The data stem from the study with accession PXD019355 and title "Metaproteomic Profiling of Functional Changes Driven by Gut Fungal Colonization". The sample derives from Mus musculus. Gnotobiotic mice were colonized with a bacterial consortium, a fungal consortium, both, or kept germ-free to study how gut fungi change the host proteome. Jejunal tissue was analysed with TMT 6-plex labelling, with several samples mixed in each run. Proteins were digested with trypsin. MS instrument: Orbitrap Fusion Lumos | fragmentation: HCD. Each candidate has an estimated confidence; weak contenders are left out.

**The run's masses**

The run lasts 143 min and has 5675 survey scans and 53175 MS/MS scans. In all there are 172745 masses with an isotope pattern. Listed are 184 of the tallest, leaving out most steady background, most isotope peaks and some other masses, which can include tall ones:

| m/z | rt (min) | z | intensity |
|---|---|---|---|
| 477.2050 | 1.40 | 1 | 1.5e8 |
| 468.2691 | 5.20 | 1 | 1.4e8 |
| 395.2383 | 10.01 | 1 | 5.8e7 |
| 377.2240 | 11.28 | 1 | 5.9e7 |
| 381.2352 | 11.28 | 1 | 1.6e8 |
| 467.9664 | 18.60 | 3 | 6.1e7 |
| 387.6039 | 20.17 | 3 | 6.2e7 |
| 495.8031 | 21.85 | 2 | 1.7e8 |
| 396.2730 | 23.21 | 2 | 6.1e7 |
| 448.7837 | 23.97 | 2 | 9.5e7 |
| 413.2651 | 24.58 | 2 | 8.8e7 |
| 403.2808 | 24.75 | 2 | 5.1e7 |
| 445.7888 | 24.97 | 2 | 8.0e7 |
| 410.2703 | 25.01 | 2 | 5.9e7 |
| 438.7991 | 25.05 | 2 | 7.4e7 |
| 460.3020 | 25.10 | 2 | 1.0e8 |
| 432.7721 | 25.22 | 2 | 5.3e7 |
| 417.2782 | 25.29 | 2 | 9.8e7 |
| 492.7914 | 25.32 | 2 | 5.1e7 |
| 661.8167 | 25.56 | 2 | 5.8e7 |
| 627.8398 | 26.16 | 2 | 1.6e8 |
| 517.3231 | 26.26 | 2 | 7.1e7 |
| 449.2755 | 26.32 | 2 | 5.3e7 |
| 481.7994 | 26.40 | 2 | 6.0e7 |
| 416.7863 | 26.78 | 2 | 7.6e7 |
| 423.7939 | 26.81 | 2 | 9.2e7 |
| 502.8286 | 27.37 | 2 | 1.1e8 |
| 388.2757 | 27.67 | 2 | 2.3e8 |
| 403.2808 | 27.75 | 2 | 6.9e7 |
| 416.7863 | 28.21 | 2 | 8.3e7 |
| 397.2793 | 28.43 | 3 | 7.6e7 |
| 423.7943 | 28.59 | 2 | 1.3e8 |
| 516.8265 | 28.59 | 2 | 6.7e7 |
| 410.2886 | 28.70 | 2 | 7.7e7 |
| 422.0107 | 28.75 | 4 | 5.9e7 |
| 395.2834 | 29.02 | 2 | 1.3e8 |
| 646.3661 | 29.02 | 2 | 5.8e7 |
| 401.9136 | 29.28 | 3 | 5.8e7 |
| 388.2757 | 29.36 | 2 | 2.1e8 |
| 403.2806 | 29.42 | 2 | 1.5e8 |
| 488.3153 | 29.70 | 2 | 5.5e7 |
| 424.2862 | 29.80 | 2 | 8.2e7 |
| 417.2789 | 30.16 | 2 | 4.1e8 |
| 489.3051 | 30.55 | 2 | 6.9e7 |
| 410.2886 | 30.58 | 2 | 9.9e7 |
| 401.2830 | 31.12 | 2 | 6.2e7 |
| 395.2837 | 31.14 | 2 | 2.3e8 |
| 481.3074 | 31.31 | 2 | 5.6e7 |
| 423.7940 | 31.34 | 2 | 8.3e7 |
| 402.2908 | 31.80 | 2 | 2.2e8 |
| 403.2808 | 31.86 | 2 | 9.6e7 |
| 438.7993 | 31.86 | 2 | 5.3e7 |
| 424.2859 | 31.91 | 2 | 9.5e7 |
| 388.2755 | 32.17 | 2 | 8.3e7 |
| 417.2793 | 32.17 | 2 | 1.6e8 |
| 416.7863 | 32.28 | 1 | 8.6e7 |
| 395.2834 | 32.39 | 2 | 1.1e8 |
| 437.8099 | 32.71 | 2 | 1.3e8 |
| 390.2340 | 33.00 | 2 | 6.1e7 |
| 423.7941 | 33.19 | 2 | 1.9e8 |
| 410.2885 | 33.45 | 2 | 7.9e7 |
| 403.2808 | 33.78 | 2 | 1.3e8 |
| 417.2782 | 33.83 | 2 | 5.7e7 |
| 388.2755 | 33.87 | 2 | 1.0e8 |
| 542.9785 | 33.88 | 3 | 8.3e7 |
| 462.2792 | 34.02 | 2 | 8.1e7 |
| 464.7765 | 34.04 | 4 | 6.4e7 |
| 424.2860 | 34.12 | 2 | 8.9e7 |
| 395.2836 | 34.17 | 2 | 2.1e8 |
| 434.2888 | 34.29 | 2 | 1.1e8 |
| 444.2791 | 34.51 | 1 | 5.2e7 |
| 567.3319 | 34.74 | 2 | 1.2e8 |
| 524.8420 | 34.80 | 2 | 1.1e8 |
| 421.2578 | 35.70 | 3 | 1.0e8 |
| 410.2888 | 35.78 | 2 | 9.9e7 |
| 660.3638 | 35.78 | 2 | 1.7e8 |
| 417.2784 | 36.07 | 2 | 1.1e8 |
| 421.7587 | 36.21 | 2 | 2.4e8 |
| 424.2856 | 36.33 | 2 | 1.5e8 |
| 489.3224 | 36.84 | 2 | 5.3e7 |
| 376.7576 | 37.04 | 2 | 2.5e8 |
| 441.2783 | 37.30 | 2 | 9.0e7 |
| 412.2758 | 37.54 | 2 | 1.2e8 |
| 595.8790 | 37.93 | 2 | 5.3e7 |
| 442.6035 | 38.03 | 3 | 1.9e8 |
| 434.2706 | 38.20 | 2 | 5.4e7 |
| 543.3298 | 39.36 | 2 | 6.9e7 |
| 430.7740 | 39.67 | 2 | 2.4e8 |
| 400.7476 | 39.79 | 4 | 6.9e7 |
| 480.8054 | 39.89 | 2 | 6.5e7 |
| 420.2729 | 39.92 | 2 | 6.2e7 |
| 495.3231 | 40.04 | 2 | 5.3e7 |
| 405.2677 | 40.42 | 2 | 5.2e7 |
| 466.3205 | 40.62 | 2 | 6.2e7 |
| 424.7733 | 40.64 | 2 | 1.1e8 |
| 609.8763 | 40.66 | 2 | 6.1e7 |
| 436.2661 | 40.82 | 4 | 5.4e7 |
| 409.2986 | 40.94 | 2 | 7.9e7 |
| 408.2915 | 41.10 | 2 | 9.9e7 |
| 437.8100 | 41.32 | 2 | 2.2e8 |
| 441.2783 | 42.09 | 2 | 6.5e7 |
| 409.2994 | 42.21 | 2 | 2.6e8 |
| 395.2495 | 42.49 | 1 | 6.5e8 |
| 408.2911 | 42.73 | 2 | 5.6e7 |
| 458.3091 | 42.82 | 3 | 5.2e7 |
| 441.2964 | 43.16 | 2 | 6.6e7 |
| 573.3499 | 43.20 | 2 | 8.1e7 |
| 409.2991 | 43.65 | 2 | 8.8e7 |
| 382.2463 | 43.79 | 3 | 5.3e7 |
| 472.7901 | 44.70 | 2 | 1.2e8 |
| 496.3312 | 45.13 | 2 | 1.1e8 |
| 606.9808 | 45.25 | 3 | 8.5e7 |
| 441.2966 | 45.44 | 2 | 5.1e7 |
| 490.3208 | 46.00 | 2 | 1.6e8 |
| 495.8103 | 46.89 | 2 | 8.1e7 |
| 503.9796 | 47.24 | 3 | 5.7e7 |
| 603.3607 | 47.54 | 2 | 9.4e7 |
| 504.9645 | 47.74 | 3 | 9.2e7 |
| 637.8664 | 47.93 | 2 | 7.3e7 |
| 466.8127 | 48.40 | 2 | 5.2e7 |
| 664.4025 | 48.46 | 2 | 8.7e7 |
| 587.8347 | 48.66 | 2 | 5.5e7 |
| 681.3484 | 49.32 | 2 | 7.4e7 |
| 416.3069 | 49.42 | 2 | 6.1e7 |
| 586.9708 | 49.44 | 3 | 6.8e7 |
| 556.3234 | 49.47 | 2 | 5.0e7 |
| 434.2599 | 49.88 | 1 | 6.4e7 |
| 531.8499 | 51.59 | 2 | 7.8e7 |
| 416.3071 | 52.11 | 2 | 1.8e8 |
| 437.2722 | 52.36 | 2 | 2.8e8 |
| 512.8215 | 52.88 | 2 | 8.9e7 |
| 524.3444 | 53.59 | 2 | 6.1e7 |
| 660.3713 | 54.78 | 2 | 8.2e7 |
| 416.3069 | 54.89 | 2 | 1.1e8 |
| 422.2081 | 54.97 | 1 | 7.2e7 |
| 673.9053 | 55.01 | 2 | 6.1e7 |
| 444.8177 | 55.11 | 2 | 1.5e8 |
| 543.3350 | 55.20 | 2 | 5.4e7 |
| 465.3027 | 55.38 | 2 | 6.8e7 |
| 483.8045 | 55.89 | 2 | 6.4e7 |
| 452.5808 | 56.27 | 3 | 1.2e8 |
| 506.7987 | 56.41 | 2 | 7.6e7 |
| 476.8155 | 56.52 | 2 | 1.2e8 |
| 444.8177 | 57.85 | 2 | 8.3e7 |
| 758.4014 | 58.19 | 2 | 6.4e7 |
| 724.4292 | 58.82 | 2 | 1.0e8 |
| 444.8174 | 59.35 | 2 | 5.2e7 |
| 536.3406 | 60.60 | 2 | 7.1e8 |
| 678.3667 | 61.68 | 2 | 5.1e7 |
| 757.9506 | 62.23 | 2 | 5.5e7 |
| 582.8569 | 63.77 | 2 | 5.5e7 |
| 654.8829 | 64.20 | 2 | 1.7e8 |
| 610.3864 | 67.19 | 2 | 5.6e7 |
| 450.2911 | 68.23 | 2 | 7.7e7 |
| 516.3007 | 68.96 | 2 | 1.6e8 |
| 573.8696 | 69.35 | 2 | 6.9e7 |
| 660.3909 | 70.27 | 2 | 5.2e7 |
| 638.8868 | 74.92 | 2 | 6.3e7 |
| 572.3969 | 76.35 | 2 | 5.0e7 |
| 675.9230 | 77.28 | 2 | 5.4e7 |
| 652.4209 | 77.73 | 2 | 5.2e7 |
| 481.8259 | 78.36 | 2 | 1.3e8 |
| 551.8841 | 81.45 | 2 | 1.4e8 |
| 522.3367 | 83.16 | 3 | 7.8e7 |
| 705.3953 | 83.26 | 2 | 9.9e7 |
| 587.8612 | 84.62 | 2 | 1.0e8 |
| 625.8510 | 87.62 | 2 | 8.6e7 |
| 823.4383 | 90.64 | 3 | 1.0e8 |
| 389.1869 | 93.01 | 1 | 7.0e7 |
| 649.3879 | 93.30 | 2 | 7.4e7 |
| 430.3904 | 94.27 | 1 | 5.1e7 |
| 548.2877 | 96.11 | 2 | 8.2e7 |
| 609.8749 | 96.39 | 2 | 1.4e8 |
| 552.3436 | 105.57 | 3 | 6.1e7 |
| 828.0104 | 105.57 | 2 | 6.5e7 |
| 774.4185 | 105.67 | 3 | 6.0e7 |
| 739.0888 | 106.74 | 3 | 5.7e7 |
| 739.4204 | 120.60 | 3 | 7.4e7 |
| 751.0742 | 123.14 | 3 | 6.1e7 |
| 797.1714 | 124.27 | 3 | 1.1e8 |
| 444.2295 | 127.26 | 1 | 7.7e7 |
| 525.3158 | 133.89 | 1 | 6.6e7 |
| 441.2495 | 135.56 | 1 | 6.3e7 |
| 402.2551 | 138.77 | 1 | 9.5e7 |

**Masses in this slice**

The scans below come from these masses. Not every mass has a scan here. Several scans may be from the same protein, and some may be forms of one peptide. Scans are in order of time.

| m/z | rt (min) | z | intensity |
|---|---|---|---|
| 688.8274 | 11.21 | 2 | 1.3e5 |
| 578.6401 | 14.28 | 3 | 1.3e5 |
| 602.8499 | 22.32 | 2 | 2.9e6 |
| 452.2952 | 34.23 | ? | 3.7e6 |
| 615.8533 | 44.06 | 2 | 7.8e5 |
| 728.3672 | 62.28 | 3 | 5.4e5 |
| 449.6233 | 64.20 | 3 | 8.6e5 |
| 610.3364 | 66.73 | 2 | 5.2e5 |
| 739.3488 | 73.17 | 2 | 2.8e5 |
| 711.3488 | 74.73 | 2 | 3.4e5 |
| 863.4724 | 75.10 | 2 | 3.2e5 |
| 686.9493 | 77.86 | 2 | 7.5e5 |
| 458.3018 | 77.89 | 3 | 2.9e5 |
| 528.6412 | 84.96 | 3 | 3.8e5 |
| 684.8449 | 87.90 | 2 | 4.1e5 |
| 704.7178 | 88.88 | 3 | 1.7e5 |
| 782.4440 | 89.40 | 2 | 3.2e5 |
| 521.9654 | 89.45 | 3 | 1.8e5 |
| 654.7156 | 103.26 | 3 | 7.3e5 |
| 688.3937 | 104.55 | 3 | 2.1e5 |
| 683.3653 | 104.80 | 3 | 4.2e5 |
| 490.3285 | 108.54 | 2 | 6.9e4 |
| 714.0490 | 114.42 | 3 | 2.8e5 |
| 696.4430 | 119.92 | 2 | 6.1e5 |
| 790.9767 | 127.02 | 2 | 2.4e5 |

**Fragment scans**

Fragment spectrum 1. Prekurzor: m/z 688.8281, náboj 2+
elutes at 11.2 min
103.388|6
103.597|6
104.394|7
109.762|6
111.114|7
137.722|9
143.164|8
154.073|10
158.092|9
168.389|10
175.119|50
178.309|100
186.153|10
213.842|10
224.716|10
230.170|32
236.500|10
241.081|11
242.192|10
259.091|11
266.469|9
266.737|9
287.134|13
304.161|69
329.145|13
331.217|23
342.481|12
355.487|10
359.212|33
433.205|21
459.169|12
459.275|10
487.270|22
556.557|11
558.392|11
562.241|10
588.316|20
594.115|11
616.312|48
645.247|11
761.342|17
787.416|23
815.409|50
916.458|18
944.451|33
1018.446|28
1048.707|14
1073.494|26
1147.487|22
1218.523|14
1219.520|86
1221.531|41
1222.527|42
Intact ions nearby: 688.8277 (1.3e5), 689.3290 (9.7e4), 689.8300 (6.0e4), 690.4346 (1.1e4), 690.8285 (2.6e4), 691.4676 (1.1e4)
Ion assignments:
mz,ion
304.16,y2
815.41,b5
175.12,y1
616.31,b3
359.21,b1
944.45,b6
230.17,cleaved tag
1018.45,y8
1073.49,b7
331.22,a1
787.42,a5
487.27,b2
433.21,y3
588.32,a3
916.46,a6
761.34,y6
329.15,int QEA
287.13,y2-NH3
241.08,int EE-H2O
259.09,int EE
562.24,y4
459.28,a2
158.09,y1-NH3
Match: [TMT6plex]-EQEAQEEER
Probability correct: 99%
Also possible: -
Protein: LIM domain only 7 (Lmo7, A0AAQ4VMW3)

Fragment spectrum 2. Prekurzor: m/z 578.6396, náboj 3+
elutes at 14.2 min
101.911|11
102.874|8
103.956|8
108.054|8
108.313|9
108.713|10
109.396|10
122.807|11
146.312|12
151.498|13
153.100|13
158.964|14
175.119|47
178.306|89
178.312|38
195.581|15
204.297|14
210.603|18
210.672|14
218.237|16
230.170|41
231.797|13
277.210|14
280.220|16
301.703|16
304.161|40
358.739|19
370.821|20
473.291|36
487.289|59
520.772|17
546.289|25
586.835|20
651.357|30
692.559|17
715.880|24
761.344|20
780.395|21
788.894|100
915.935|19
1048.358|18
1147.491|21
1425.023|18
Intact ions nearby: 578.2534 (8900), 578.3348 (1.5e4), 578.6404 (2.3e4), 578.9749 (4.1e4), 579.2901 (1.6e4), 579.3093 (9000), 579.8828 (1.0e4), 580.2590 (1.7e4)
Against scan 1, the neutral mass is about 357.26 Da heavier. Shared peaks include that scan's y1, y2 and y6.
Ion assignments:
mz,ion
487.29,b4²⁺
175.12,y1
230.17,cleaved tag
304.16,y2
651.36,b7²⁺
715.88,b8²⁺
780.40,b9²⁺
1147.49,y9
586.84,b6²⁺
761.34,y6
358.74,b2²⁺
Match: [TMT6plex]-K[TMT6plex]EQEAQEEER
Probability correct: 99%
Also possible: -
Protein: LIM domain only 7 (Lmo7, A0AAQ4VMW3)

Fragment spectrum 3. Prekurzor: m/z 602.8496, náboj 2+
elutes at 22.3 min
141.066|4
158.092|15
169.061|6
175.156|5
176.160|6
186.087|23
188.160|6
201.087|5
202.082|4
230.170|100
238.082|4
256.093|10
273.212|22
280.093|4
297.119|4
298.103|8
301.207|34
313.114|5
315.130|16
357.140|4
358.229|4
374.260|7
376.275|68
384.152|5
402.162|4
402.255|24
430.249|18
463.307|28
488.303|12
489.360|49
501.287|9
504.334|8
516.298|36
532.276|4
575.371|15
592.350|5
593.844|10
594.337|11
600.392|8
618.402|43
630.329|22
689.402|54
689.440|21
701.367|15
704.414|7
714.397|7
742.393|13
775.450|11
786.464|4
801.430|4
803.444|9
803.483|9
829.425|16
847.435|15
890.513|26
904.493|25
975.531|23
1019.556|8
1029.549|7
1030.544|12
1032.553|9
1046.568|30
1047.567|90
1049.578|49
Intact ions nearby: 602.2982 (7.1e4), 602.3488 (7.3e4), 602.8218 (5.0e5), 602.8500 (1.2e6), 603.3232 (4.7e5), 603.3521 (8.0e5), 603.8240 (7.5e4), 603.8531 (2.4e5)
Ion assignments:
mz,ion
230.17,cleaved tag
376.28,y1
301.21,b1
904.49,y6
402.26,a2
630.33,b4
273.21,a1
430.25,b2
829.43,b6
575.37,y3
701.37,b5
775.45,y5
594.34,precursor-NH3²⁺
593.84,precursor-H2O²⁺
501.29,b3
504.33,y2
704.41,y4
801.43,a6
Match: [TMT6plex]-AEAEAQK[TMT6plex]
Probability correct: 99%
Also possible: -
Protein: LIM domain only 7 (Lmo7, A0AAQ4VMW3)

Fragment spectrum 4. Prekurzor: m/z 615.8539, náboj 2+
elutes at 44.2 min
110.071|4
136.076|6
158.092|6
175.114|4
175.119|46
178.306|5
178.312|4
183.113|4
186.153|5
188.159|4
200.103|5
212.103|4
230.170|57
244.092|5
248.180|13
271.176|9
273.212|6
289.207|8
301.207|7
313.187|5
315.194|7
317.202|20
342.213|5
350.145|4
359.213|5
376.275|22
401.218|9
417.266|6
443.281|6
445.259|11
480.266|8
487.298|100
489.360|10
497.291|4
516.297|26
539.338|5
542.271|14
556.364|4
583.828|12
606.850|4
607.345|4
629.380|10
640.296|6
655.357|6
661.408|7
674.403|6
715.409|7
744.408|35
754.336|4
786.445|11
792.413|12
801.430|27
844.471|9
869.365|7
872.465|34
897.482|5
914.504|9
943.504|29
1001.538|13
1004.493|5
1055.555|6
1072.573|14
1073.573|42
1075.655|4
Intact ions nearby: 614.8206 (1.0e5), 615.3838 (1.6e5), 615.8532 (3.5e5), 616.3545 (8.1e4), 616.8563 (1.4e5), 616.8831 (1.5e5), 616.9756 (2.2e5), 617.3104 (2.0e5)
Ion assignments:
mz,ion
487.30,y5
230.17,cleaved tag
175.12,y1
744.41,b5
872.47,b7
943.50,b8
801.43,b6
516.30,b3
317.20,b1
445.26,b2
786.45,y8
629.38,b4
914.50,y9
271.18,y2-NH3
844.47,a7
289.21,a1
715.41,y7
417.27,a2
158.09,y1-NH3
200.10,int QA
244.09,int DGA
313.19,int QAL
342.21,y3-NH3
897.48,y9-NH3
607.35,precursor-NH3²⁺
606.85,precursor-H2O²⁺
Match: [TMT6plex]-SQALDGAAIR
Probability correct: 99%
Also possible: -
Protein: Unconventional myosin-VIIb (Myo7b, Q99MZ6)

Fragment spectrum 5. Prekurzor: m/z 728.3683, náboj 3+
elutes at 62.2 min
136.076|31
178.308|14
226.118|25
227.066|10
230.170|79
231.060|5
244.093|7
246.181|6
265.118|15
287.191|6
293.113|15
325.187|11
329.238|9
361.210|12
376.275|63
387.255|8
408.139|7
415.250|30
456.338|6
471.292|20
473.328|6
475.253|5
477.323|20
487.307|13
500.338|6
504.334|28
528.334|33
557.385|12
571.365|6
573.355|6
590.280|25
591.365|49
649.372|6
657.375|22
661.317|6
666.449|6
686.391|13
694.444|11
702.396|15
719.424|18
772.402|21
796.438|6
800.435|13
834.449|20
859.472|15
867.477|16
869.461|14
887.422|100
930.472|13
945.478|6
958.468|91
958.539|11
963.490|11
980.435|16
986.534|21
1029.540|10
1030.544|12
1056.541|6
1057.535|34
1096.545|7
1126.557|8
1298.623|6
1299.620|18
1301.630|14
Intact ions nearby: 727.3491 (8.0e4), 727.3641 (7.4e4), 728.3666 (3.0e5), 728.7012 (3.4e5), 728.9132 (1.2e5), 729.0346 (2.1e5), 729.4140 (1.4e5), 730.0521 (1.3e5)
Ion assignments:
mz,ion
887.42,b6
958.47,b7
230.17,cleaved tag
376.28,y1
591.37,y3
1057.54,b8
528.33,b3
136.08,immonium Y
415.25,b2
504.33,y2
657.38,b4
772.40,b5
834.45,y5
719.42,y4
293.11,int YE
265.12,int YE-CO
702.40,y4-NH3
487.31,y2-NH3
930.47,a7
1030.54,a8+i
963.49,y6
1029.54,a8
387.26,a2
1126.56,y7
244.09,int DQ
408.14,int YED
945.48,y6-H2O
500.34,a3
573.36,y3-H2O
287.19,b1
231.06,int DD
Match: [TMT6plex]-GQLEDDAVYEDQSQK[TMT6plex]
Probability correct: 99%
Also possible: -
Protein: LIM domain only 7 (Lmo7, A0AAQ4VMW3)

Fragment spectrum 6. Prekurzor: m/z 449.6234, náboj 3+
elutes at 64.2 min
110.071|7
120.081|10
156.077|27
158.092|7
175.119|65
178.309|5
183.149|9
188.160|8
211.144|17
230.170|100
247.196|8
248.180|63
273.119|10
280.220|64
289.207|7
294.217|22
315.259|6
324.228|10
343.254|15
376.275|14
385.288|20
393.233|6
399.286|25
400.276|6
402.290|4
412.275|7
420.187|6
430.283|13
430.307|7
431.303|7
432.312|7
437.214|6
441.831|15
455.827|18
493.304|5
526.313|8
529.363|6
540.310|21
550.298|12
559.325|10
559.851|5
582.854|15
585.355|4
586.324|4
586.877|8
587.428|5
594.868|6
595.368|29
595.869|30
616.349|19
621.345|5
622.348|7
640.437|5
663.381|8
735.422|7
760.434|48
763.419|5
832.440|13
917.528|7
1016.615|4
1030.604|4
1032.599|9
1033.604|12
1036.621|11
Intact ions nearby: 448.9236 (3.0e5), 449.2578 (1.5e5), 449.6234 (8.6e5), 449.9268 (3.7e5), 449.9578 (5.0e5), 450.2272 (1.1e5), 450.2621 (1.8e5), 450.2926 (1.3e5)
Ion assignments:
mz,ion
230.17,cleaved tag
175.12,y1
760.43,y6
399.29,b3²⁺
294.22,b1²⁺
455.83,b4²⁺
550.30,y4
120.08,immonium F
273.12,y2-NH3
324.23,int PLL
586.88,b6²⁺
663.38,y5
158.09,y1-NH3
420.19,y3-NH3
437.21,y3
529.36,b5²⁺
587.43,b1
586.32,int PLLFD
Match: [TMT6plex]-K[TMT6plex]PLLFDR
Probability correct: 99%
Also possible: -
Protein: Unconventional myosin-VIIb (Myo7b, Q99MZ6)

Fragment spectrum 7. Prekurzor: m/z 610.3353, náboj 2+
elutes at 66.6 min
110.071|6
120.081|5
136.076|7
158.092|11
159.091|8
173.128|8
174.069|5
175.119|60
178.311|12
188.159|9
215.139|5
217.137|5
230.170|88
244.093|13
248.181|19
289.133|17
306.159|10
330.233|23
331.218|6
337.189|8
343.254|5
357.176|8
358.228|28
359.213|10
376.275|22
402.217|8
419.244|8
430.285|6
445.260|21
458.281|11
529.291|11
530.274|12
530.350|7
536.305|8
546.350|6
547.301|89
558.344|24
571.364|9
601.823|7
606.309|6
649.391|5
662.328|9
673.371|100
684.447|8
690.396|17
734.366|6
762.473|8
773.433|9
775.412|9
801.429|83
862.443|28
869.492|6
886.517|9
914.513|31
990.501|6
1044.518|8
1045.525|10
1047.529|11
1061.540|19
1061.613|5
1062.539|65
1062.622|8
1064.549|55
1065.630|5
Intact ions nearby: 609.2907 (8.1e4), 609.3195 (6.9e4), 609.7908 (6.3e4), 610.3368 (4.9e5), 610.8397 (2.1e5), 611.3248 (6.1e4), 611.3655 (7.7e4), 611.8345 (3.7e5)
Ion assignments:
mz,ion
673.37,b4
547.30,y4
230.17,cleaved tag
801.43,b5
175.12,y1
914.51,b6
358.23,b1
862.44,y7
558.34,b3
330.23,a1
445.26,b2
289.13,y2-NH3
244.09,int DQ
530.27,y4-NH3
158.09,y1-NH3
529.29,y4-H2O
306.16,y2
773.43,a5
775.41,y6
662.33,y5
886.52,a6
402.22,y3-NH3
357.18,int LDQ
419.24,y3
601.82,precursor-NH3²⁺
530.35,a3
Match: [TMT6plex]-QSLDQLMR
Probability correct: 99%
Also possible: -
Protein: Unconventional myosin-VIIb (Myo7b, Q99MZ6)

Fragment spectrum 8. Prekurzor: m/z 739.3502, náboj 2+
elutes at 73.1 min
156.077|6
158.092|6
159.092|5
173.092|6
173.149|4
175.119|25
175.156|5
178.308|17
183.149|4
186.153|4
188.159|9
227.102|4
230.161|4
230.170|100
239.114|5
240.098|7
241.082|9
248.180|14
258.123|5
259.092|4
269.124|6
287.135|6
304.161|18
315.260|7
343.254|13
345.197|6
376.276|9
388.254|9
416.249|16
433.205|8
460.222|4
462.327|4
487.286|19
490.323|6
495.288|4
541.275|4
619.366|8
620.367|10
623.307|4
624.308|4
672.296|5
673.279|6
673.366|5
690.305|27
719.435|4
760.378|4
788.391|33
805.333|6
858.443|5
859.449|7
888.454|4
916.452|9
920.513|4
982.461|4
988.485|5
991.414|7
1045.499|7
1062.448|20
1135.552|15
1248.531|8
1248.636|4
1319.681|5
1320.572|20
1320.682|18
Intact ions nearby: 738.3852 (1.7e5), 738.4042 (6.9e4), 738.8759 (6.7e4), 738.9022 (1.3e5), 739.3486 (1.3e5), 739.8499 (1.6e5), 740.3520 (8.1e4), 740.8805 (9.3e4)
Ion assignments:
mz,ion
230.17,cleaved tag
788.39,b4
690.31,y5
175.12,y1
1062.45,y8
487.29,b2
304.16,y2
416.25,b1
916.45,b5
388.25,a1
433.21,y3
991.41,y7
1045.50,b6
158.09,y1-NH3
805.33,y6
673.28,y5-NH3
287.14,y2-NH3
159.09,immonium W
672.30,y5-H2O
673.37,b3
888.45,a5
Match: [TMT6plex]-WAWDQEEER
Probability correct: 99%
Also possible: -
Protein: LIM domain only 7 (Lmo7, A0AAQ4VMW3)

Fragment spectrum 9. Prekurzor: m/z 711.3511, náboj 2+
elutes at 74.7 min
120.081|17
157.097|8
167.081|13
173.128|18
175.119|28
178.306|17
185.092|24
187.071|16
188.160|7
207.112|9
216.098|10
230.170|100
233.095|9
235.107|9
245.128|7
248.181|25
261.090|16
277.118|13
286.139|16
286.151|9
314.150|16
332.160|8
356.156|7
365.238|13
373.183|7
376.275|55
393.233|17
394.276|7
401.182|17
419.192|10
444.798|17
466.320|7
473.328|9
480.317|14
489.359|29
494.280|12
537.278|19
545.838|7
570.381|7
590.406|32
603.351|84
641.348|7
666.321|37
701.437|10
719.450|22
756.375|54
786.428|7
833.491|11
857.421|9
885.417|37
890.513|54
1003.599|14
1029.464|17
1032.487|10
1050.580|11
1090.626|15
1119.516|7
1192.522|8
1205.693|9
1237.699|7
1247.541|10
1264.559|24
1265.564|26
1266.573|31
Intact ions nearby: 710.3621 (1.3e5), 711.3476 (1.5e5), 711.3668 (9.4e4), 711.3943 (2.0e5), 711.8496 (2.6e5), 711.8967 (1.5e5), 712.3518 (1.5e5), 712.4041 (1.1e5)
Ion assignments:
mz,ion
230.17,cleaved tag
756.38,b4
666.32,y5
885.42,b5
175.12,y1
537.28,y4
120.08,immonium F
393.23,b1
1029.46,y8
365.24,a1
494.28,b2
1032.49,b6
857.42,a5
286.15,y2-NH3
1119.52,b7
373.18,y3-NH3
641.35,b3
Match: [TMT6plex]-YTFDEFSQR
Probability correct: 99%
Also possible: -
Protein: Unconventional myosin-VIIb (Myo7b, Q99MZ6)

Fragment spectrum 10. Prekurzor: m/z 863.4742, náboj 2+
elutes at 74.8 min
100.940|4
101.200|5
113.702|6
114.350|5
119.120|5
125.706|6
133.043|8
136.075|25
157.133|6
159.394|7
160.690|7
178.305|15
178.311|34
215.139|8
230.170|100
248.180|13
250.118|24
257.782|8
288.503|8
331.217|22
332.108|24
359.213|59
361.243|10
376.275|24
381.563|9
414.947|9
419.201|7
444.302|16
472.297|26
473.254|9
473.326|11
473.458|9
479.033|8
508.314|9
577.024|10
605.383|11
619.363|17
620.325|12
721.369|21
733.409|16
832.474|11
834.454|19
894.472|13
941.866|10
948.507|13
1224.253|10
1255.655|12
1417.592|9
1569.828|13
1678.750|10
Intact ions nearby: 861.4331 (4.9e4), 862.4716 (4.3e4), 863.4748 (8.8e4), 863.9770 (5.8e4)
Ion assignments:
mz,ion
230.17,cleaved tag
359.21,b1
472.30,b2
376.28,y1
331.22,a1
619.36,b3
444.30,a2
733.41,b4
894.47,y6
605.38,y3
832.47,b5
Match: [TMT6plex]-EIFNVDSSQTK[TMT6plex]
Probability correct: 99%
Also possible: -
Protein: Unconventional myosin-VIIb (Myo7b, Q99MZ6)

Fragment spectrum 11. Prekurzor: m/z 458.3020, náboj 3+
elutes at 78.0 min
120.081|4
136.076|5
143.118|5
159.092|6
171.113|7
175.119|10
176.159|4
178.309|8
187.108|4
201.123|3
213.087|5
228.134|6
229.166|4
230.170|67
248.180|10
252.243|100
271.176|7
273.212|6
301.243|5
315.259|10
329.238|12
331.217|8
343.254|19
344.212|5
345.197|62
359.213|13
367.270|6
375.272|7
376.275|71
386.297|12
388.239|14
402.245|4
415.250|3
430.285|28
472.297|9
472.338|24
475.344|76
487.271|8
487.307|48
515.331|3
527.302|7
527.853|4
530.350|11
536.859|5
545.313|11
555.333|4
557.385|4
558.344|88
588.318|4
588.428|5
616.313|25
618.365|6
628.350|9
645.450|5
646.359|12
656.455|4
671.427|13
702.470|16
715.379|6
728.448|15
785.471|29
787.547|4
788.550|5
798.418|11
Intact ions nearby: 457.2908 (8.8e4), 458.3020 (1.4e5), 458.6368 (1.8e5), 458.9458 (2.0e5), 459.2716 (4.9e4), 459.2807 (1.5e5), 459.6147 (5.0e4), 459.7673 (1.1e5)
Ion assignments:
mz,ion
558.34,b4
475.34,y2
376.28,y1
230.17,cleaved tag
487.31,b3
785.47,b7
702.47,y5
728.45,b6
388.24,b2
671.43,b5
530.35,a4
331.22,b1
228.13,int GVA
645.45,y4
588.43,y3
Match: [TMT6plex]-TGVAIGGIVK[TMT6plex]
Probability correct: 99%
Also possible: -
Protein: Unconventional myosin-VIIb (Myo7b, Q99MZ6)

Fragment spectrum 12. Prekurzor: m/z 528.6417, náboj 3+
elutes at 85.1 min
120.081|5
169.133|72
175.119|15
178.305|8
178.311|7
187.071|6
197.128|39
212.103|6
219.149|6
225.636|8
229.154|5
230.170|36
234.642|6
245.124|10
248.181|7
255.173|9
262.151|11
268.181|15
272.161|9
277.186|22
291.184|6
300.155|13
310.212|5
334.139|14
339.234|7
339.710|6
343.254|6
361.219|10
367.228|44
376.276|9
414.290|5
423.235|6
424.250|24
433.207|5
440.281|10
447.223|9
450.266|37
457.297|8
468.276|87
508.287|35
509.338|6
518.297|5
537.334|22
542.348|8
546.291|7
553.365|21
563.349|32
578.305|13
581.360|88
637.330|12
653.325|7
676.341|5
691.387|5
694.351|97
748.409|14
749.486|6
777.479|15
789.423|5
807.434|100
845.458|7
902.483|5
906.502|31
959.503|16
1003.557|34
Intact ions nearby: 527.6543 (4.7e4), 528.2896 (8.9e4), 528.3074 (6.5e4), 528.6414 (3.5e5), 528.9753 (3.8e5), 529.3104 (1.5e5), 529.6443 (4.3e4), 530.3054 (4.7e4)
Ion assignments:
mz,ion
807.43,y7
694.35,y6
581.36,b3
468.28,b2
169.13,int PV-CO
367.23,b1
197.13,int PV
450.27,b2-H2O
230.17,cleaved tag
508.29,y4
1003.56,y9
563.35,b3-H2O
906.50,y8
553.37,a3
777.48,b5
175.12,y1
334.14,int GEF
300.16,int LGE
637.33,y5
262.15,y2
440.28,a2
245.12,y2-NH3
361.22,y3
447.22,int LGEF
225.64,b2-H2O²⁺
339.23,a1
234.64,b2²⁺
291.18,b3²⁺
339.71,b4²⁺
187.07,int GE
749.49,a5
120.08,immonium F
789.42,y7-H2O
433.21,int GEFV
676.34,y6-H2O
310.21,int IPV
Match: [TMT6plex]-HTIPVLGEFVSR
Probability correct: 99%
Also possible: -
Protein: Unconventional myosin-VIIb (Myo7b, Q99MZ6)

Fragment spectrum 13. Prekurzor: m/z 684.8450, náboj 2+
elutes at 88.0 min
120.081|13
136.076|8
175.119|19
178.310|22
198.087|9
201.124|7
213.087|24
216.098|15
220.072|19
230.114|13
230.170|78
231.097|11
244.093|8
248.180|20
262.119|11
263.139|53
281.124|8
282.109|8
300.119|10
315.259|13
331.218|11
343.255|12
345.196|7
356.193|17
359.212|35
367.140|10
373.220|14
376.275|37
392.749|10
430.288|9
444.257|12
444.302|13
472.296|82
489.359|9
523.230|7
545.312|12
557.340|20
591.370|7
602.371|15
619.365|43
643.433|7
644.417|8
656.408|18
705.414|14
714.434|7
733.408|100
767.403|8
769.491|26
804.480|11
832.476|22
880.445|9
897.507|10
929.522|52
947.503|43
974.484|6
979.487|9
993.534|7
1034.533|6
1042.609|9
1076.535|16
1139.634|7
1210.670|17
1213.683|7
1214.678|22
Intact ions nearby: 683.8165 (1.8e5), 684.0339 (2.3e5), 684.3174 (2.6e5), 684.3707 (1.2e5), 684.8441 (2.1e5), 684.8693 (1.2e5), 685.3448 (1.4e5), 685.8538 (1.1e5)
Against scan 10, this peptide measures about 357.26 Da lighter. Shared peaks include that scan's b1, b2, b3, b4 and b5.
Ion assignments:
mz,ion
733.41,b4
472.30,b2
230.17,cleaved tag
947.50,b6
619.37,b3
359.21,b1
832.48,b5
705.41,a4
444.30,a2
230.11,y2-H2O
120.08,immonium F
804.48,a5
331.22,a1
231.10,y2-NH3
591.37,a3
1034.53,b7
Match: [TMT6plex]-EIFNVDSSQT
Probability correct: 99%
Also possible: -
Protein: Unconventional myosin-VIIb (Myo7b, Q99MZ6)

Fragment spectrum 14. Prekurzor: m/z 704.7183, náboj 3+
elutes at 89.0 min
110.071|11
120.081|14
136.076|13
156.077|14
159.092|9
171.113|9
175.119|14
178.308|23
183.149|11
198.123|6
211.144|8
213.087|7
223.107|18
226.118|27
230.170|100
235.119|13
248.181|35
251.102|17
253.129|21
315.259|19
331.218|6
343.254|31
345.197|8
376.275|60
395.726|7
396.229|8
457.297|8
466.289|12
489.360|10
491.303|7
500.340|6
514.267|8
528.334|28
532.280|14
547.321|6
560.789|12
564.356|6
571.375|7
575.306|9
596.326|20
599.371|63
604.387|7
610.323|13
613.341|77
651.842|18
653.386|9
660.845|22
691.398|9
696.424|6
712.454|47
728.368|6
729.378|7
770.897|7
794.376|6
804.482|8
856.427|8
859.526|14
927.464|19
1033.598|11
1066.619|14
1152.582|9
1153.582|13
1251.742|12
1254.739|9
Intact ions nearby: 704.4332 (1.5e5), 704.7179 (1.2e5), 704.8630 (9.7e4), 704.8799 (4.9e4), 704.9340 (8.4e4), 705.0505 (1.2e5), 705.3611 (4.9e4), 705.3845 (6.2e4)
Ion assignments:
mz,ion
230.17,cleaved tag
613.34,y5
599.37,b4
712.45,b5
343.25,b1
528.33,b3
315.26,a1
927.46,y8
175.12,y1
859.53,b6
120.08,immonium F
1153.58,y10+i
1152.58,y10
856.43,y7
457.30,b2
571.38,a4
728.37,y6
500.34,a3
Match: [TMT6plex]-INAAIFTPQAQDPQNVR
Probability correct: 99%
Also possible: -
Protein: Unconventional myosin-VIIb (Myo7b, Q99MZ6)

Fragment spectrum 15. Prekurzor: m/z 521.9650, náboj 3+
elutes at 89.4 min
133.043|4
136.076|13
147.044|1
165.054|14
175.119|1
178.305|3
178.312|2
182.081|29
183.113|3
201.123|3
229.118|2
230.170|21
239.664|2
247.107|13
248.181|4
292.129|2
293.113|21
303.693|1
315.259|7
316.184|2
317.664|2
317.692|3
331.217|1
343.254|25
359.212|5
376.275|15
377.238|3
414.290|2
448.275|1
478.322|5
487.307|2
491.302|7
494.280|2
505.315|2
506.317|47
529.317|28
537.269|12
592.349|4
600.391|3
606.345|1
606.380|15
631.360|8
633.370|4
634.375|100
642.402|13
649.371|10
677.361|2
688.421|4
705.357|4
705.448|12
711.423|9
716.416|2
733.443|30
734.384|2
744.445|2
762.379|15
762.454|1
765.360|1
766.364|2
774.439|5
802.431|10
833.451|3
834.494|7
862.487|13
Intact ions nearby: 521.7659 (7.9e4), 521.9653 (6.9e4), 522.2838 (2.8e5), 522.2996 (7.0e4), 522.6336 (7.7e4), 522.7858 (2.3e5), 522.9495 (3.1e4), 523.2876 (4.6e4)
Ion assignments:
mz,ion
529.32,b3
343.25,b1
230.17,cleaved tag
376.28,y1
642.40,b4
649.37,y4
802.43,b5
631.36,y4-H2O
315.26,a1
491.30,y2
774.44,a5
592.35,y3
133.04,immonium C(cam)
316.18,y4-H2O²⁺
414.29,b2
744.45,y5-H2O
762.45,y5
Match: [TMT6plex]-IADLC[Carbamidomethyl]LGTDK[TMT6plex]
Probability correct: 99%
Also possible: -
Protein: Unconventional myosin-VIIb (Myo7b, Q99MZ6)

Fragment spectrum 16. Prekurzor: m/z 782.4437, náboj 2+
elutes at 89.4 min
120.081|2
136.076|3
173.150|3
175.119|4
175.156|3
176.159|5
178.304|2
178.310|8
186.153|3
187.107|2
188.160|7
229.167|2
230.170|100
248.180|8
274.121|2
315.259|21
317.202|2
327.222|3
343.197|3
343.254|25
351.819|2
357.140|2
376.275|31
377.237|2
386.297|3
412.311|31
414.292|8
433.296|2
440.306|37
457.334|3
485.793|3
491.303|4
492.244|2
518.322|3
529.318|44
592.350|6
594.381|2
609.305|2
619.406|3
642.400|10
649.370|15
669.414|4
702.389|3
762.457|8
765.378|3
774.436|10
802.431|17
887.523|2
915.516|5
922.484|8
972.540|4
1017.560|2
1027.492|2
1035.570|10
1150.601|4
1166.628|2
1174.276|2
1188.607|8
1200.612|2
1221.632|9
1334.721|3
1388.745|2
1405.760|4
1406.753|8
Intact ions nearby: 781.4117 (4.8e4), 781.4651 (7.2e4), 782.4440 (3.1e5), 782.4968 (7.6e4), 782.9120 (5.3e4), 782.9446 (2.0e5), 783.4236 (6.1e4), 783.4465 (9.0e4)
Same neutral mass as scan 15, at another charge and at about the same time. The peaks in common include that scan's b3, b4, b5, y1, y2, y3, y4 and y5.
Ion assignments:
mz,ion
230.17,cleaved tag
529.32,b3
376.28,y1
343.25,b1
315.26,a1
802.43,b5
649.37,y4
774.44,a5
642.40,b4
1035.57,y7
1221.63,y9
1188.61,b9
414.29,b2
922.48,y6
762.46,y5
592.35,y3
915.52,b6
972.54,b7
491.30,y2
1150.60,y8
386.30,a2
887.52,a6
1017.56,y7-H2O
274.12,int LC[Carbamidomethyl]
Match: [TMT6plex]-IADLC[Carbamidomethyl]LGTDK[TMT6plex]
Probability correct: 99%
Also possible: -
Protein: Unconventional myosin-VIIb (Myo7b, Q99MZ6)

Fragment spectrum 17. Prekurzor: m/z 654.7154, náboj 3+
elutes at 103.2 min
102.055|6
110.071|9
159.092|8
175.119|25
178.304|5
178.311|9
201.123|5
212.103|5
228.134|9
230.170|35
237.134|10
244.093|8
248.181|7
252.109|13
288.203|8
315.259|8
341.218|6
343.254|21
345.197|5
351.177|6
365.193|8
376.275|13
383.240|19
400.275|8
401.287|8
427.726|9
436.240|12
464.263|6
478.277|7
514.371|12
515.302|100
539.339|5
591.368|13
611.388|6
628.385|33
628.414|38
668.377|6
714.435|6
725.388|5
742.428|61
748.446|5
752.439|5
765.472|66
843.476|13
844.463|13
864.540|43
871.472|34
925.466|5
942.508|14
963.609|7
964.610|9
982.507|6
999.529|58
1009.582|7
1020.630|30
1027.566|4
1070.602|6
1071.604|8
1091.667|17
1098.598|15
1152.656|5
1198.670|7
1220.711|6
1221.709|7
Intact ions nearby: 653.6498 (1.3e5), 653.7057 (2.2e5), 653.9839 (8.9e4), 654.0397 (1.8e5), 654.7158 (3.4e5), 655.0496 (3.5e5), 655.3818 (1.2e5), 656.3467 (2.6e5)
Ion assignments:
mz,ion
515.30,b3
765.47,y6
742.43,b5
999.53,b8
864.54,y7
628.41,y5
230.17,cleaved tag
871.47,b6
628.39,b4
1020.63,y9
175.12,y1
343.25,b1
383.24,y6²⁺
1091.67,y10
1098.60,b9
942.51,b7
843.48,a6
252.11,int HN
514.37,y4
237.13,int VH
110.07,immonium H
228.13,int LN
401.29,y3
400.28,b2
244.09,int NE
288.20,y2
365.19,int HNL
1071.60,a9+i
315.26,a1
1221.71,y11+i
963.61,y8
478.28,int HNLL
714.44,a5
351.18,int VHN
1070.60,a9
611.39,y5-NH3
464.26,int VHNL
102.06,immonium E
1220.71,y11
982.51,b8-NH3
341.22,int NLL
748.45,y6-NH3
Match: [TMT6plex]-LGDLNEAGVVHNLLIR
Probability correct: 99%
Also possible: -
Protein: Unconventional myosin-VIIb (Myo7b, Q99MZ6)

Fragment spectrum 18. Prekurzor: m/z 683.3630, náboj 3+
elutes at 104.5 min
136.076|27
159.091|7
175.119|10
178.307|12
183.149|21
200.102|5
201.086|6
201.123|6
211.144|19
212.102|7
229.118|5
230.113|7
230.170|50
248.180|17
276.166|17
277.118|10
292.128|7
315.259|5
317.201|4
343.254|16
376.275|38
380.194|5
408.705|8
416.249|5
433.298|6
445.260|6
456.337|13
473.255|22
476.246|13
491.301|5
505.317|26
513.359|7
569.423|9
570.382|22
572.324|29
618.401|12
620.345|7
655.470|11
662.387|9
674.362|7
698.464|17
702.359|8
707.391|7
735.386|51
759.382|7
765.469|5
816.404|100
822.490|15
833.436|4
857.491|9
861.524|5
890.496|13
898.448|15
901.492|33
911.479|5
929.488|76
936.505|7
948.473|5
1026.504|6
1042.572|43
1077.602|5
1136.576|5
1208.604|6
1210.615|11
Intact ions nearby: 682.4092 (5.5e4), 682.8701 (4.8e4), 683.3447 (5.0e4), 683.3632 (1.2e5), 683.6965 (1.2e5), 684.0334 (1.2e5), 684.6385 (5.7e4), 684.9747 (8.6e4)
Ion assignments:
mz,ion
735.39,b5
230.17,cleaved tag
376.28,y1
572.32,b4
136.08,immonium Y
505.32,y2
473.26,b3
822.49,y5
898.45,b6
618.40,y3
707.39,a5
1026.50,b7
445.26,a3
765.47,y4
Match: [TMT6plex]-AGDVYYQAEGFLEK[TMT6plex]
Probability correct: 99%
Also possible: -
Protein: Unconventional myosin-VIIb (Myo7b, Q99MZ6)

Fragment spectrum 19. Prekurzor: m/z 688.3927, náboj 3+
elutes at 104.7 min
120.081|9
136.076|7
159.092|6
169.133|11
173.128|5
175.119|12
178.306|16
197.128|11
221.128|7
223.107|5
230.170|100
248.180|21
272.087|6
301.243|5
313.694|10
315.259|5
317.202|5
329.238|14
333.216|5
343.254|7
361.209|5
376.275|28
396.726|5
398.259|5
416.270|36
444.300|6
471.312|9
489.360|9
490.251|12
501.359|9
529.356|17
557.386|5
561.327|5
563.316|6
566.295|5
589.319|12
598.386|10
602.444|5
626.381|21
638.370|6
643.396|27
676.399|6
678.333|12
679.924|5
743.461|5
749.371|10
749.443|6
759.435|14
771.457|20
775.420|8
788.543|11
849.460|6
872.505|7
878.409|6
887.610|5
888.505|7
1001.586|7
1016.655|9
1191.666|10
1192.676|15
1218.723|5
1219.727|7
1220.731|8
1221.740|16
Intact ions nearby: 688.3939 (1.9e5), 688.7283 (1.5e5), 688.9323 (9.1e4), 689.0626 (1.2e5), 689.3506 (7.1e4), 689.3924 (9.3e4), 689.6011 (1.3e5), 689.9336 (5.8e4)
Ion assignments:
mz,ion
230.17,cleaved tag
416.27,b2
643.40,b4
626.38,int PGNK[TMT6plex]
771.46,b5
529.36,b3
329.24,b1
1191.67,y9
120.08,immonium F
501.36,a3
872.51,b6
749.44,b10²⁺
398.26,b2-H2O
743.46,a5
566.30,y5
301.24,a1
223.11,y2
Match: [TMT6plex]-VSINQTPGNK[TMT6plex]PVFGF
Probability correct: 99%
Also possible: -
Protein: LIM domain only 7 (Lmo7, A0AAQ4VMW3)

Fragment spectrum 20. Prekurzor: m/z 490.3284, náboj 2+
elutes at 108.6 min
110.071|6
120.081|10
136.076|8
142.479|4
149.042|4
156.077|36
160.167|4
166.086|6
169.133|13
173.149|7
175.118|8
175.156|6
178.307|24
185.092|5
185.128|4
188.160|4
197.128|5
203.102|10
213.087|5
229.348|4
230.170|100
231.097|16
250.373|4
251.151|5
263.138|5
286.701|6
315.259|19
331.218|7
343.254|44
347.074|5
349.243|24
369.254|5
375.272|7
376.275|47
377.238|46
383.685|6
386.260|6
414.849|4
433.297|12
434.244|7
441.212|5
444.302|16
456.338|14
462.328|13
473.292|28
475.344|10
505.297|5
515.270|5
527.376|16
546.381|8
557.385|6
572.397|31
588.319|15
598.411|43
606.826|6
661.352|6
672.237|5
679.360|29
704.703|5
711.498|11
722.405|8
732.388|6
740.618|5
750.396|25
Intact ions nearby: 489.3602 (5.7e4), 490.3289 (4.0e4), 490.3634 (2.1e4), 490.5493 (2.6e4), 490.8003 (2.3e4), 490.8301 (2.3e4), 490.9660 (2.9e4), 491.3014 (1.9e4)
Ion assignments:
mz,ion
230.17,cleaved tag
343.25,b1
598.41,b4
156.08,y1
315.26,a1
527.38,b3
456.34,b2
711.50,b5
110.07,immonium H
251.15,y2-H2O
Match: [TMT6plex]-LLAAILH
Probability correct: 85%
Also possible: [TMT6plex]-ILAAILH (prob. 10%)
Mass alone cannot separate the I and L versions.
Protein: Unconventional myosin-VIIb (Myo7b, Q99MZ6) (or a close relative)

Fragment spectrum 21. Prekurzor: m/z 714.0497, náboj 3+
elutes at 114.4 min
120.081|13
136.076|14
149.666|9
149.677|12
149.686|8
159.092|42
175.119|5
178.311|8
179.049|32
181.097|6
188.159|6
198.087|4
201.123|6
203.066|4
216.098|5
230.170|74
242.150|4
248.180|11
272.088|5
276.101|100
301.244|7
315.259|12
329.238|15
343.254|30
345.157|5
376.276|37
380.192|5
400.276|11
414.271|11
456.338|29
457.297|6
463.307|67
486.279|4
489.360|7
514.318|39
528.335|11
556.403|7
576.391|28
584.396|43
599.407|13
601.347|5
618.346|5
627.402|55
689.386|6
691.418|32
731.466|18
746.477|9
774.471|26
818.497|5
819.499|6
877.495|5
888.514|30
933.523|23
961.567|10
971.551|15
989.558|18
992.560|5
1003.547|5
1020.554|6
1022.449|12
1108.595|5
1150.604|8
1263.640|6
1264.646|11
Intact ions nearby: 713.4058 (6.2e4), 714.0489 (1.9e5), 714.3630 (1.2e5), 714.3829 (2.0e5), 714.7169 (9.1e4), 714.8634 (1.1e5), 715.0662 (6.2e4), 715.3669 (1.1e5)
Ion assignments:
mz,ion
230.17,cleaved tag
463.31,y2
584.40,b3
159.09,immonium W
376.28,y1
691.42,y4
343.25,b1
456.34,b2
576.39,y3
933.52,b6
731.47,b4
120.08,immonium F
315.26,a1
556.40,a3
1263.64,b9
1020.55,b7
818.50,b5
992.56,a7
877.50,y5
Match: [TMT6plex]-ILQFSDSENWDISK[TMT6plex]
Probability correct: 99%
Also possible: -
Protein: Unconventional myosin-VIIb (Myo7b, Q99MZ6)

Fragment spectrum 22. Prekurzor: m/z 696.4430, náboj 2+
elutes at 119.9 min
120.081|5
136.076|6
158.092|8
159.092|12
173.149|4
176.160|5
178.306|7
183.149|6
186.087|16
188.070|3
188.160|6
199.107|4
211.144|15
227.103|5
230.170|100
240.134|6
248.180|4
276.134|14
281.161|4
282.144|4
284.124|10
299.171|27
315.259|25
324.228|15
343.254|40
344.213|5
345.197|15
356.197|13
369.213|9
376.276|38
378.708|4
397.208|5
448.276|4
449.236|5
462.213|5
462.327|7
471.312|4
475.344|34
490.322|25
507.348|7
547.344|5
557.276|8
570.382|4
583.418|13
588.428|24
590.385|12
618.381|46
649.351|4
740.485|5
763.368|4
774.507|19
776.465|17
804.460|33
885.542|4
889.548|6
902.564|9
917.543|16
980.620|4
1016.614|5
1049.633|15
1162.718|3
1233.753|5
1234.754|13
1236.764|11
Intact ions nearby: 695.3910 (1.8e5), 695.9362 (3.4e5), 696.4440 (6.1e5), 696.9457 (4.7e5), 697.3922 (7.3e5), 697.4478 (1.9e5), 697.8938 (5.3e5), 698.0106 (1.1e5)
Ion assignments:
mz,ion
230.17,cleaved tag
618.38,b3
343.25,b1
376.28,y1
475.34,y2
804.46,b4
490.32,b2
315.26,a1
588.43,y3
774.51,y4
776.47,a4
917.54,b5
1049.63,y6
276.13,int FQ
590.39,a3
159.09,immonium W
902.56,y5
462.33,a2
889.55,a5
1016.61,b6
120.08,immonium F
462.21,int FQW
885.54,y5-NH3
Match: [TMT6plex]-LFQWIVK[TMT6plex]
Probability correct: 99%
Also possible: -
Protein: Unconventional myosin-VIIb (Myo7b, Q99MZ6)

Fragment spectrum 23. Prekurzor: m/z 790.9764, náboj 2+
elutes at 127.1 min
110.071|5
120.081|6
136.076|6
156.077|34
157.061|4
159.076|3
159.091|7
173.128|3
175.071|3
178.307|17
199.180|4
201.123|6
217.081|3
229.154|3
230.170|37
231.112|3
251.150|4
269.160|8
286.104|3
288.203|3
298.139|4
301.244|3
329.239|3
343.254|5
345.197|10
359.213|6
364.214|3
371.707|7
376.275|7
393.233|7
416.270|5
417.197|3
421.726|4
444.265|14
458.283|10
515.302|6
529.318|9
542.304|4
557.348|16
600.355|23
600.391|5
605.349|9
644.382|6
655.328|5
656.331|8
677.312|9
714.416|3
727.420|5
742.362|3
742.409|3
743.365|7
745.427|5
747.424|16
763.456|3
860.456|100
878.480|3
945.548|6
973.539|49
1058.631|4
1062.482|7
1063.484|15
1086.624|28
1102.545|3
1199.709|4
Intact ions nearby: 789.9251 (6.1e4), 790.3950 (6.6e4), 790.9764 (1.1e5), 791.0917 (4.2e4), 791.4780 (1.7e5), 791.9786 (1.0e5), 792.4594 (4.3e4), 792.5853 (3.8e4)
Ion assignments:
mz,ion
860.46,b6
973.54,b7
230.17,cleaved tag
156.08,y1
1086.62,b8
557.35,b3
444.27,b2
345.20,b1
269.16,y2
644.38,b4
945.55,a7
201.12,int LS
745.43,b5
416.27,a2
110.07,immonium H
727.42,b5-H2O
1058.63,a8
1199.71,b9
251.15,y2-H2O
217.08,int TD
417.20,int LSTD
173.13,int LS-CO
Match: [TMT6plex]-DVLSTDILILIH
Probability correct: 99%
Also possible: -
Protein: Unconventional myosin-VIIb (Myo7b, Q99MZ6)

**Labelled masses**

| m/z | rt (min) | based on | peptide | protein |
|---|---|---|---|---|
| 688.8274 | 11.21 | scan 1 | [TMT6plex]-EQEAQEEER | Lmo7 |
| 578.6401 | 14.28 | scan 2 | [TMT6plex]-K[TMT6plex]EQEAQEEER | Lmo7 |
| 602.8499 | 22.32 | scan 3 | [TMT6plex]-AEAEAQK[TMT6plex] | Lmo7 |
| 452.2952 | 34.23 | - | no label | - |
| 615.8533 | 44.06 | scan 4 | [TMT6plex]-SQALDGAAIR | Myo7b |
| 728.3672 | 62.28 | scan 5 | [TMT6plex]-GQLEDDAVYEDQSQK[TMT6plex] | Lmo7 |
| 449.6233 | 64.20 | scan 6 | [TMT6plex]-K[TMT6plex]PLLFDR | Myo7b |
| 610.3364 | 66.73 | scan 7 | [TMT6plex]-QSLDQLMR | Myo7b |
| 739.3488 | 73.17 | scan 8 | [TMT6plex]-WAWDQEEER | Lmo7 |
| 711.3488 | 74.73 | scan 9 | [TMT6plex]-YTFDEFSQR | Myo7b |
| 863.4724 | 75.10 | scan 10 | [TMT6plex]-EIFNVDSSQTK[TMT6plex] | Myo7b |
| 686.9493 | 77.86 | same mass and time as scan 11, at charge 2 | [TMT6plex]-TGVAIGGIVK[TMT6plex] | Myo7b |
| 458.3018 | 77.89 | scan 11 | [TMT6plex]-TGVAIGGIVK[TMT6plex] | Myo7b |
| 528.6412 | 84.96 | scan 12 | [TMT6plex]-HTIPVLGEFVSR | Myo7b |
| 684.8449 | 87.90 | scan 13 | [TMT6plex]-EIFNVDSSQT | Myo7b |
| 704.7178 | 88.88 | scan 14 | [TMT6plex]-INAAIFTPQAQDPQNVR | Myo7b |
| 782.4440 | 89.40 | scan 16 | [TMT6plex]-IADLC[Carbamidomethyl]LGTDK[TMT6plex] | Myo7b |
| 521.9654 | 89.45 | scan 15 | [TMT6plex]-IADLC[Carbamidomethyl]LGTDK[TMT6plex] | Myo7b |
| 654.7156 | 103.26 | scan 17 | [TMT6plex]-LGDLNEAGVVHNLLIR | Myo7b |
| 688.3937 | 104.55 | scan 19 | [TMT6plex]-VSINQTPGNK[TMT6plex]PVFGF | Lmo7 |
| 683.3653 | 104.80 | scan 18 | [TMT6plex]-AGDVYYQAEGFLEK[TMT6plex] | Myo7b |
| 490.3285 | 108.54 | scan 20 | [TMT6plex]-LLAAILH | Myo7b (or a close relative) |
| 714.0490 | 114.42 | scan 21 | [TMT6plex]-ILQFSDSENWDISK[TMT6plex] | Myo7b |
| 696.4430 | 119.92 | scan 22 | [TMT6plex]-LFQWIVK[TMT6plex] | Myo7b |
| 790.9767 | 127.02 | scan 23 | [TMT6plex]-DVLSTDILILIH | Myo7b |

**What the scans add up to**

- Scans 1, 2, 3, 5, 8 and 19: 6 peptides of LIM domain only 7 (Lmo7, A0AAQ4VMW3). These scans cover residues 1037-1051, 1231-1239, 1331-1345, 1356-1365 and 1403-1409 of its 1713 residues.
- Scans 4, 6, 7, 9, 10, 11, 12, 13, 14, 15, 16, 17, 18, 20, 21, 22 and 23: 16 peptides of Unconventional myosin-VIIb (Myo7b, Q99MZ6). These scans cover residues 20-29, 73-88, 307-327, 373-384, 406-412, 414-430, 555-568, 571-582, 591-601, 635-642, 662-668, 695-703, 727-736 and 760-769 of its 2113 residues. 1 of the peptides could also come from a close relative.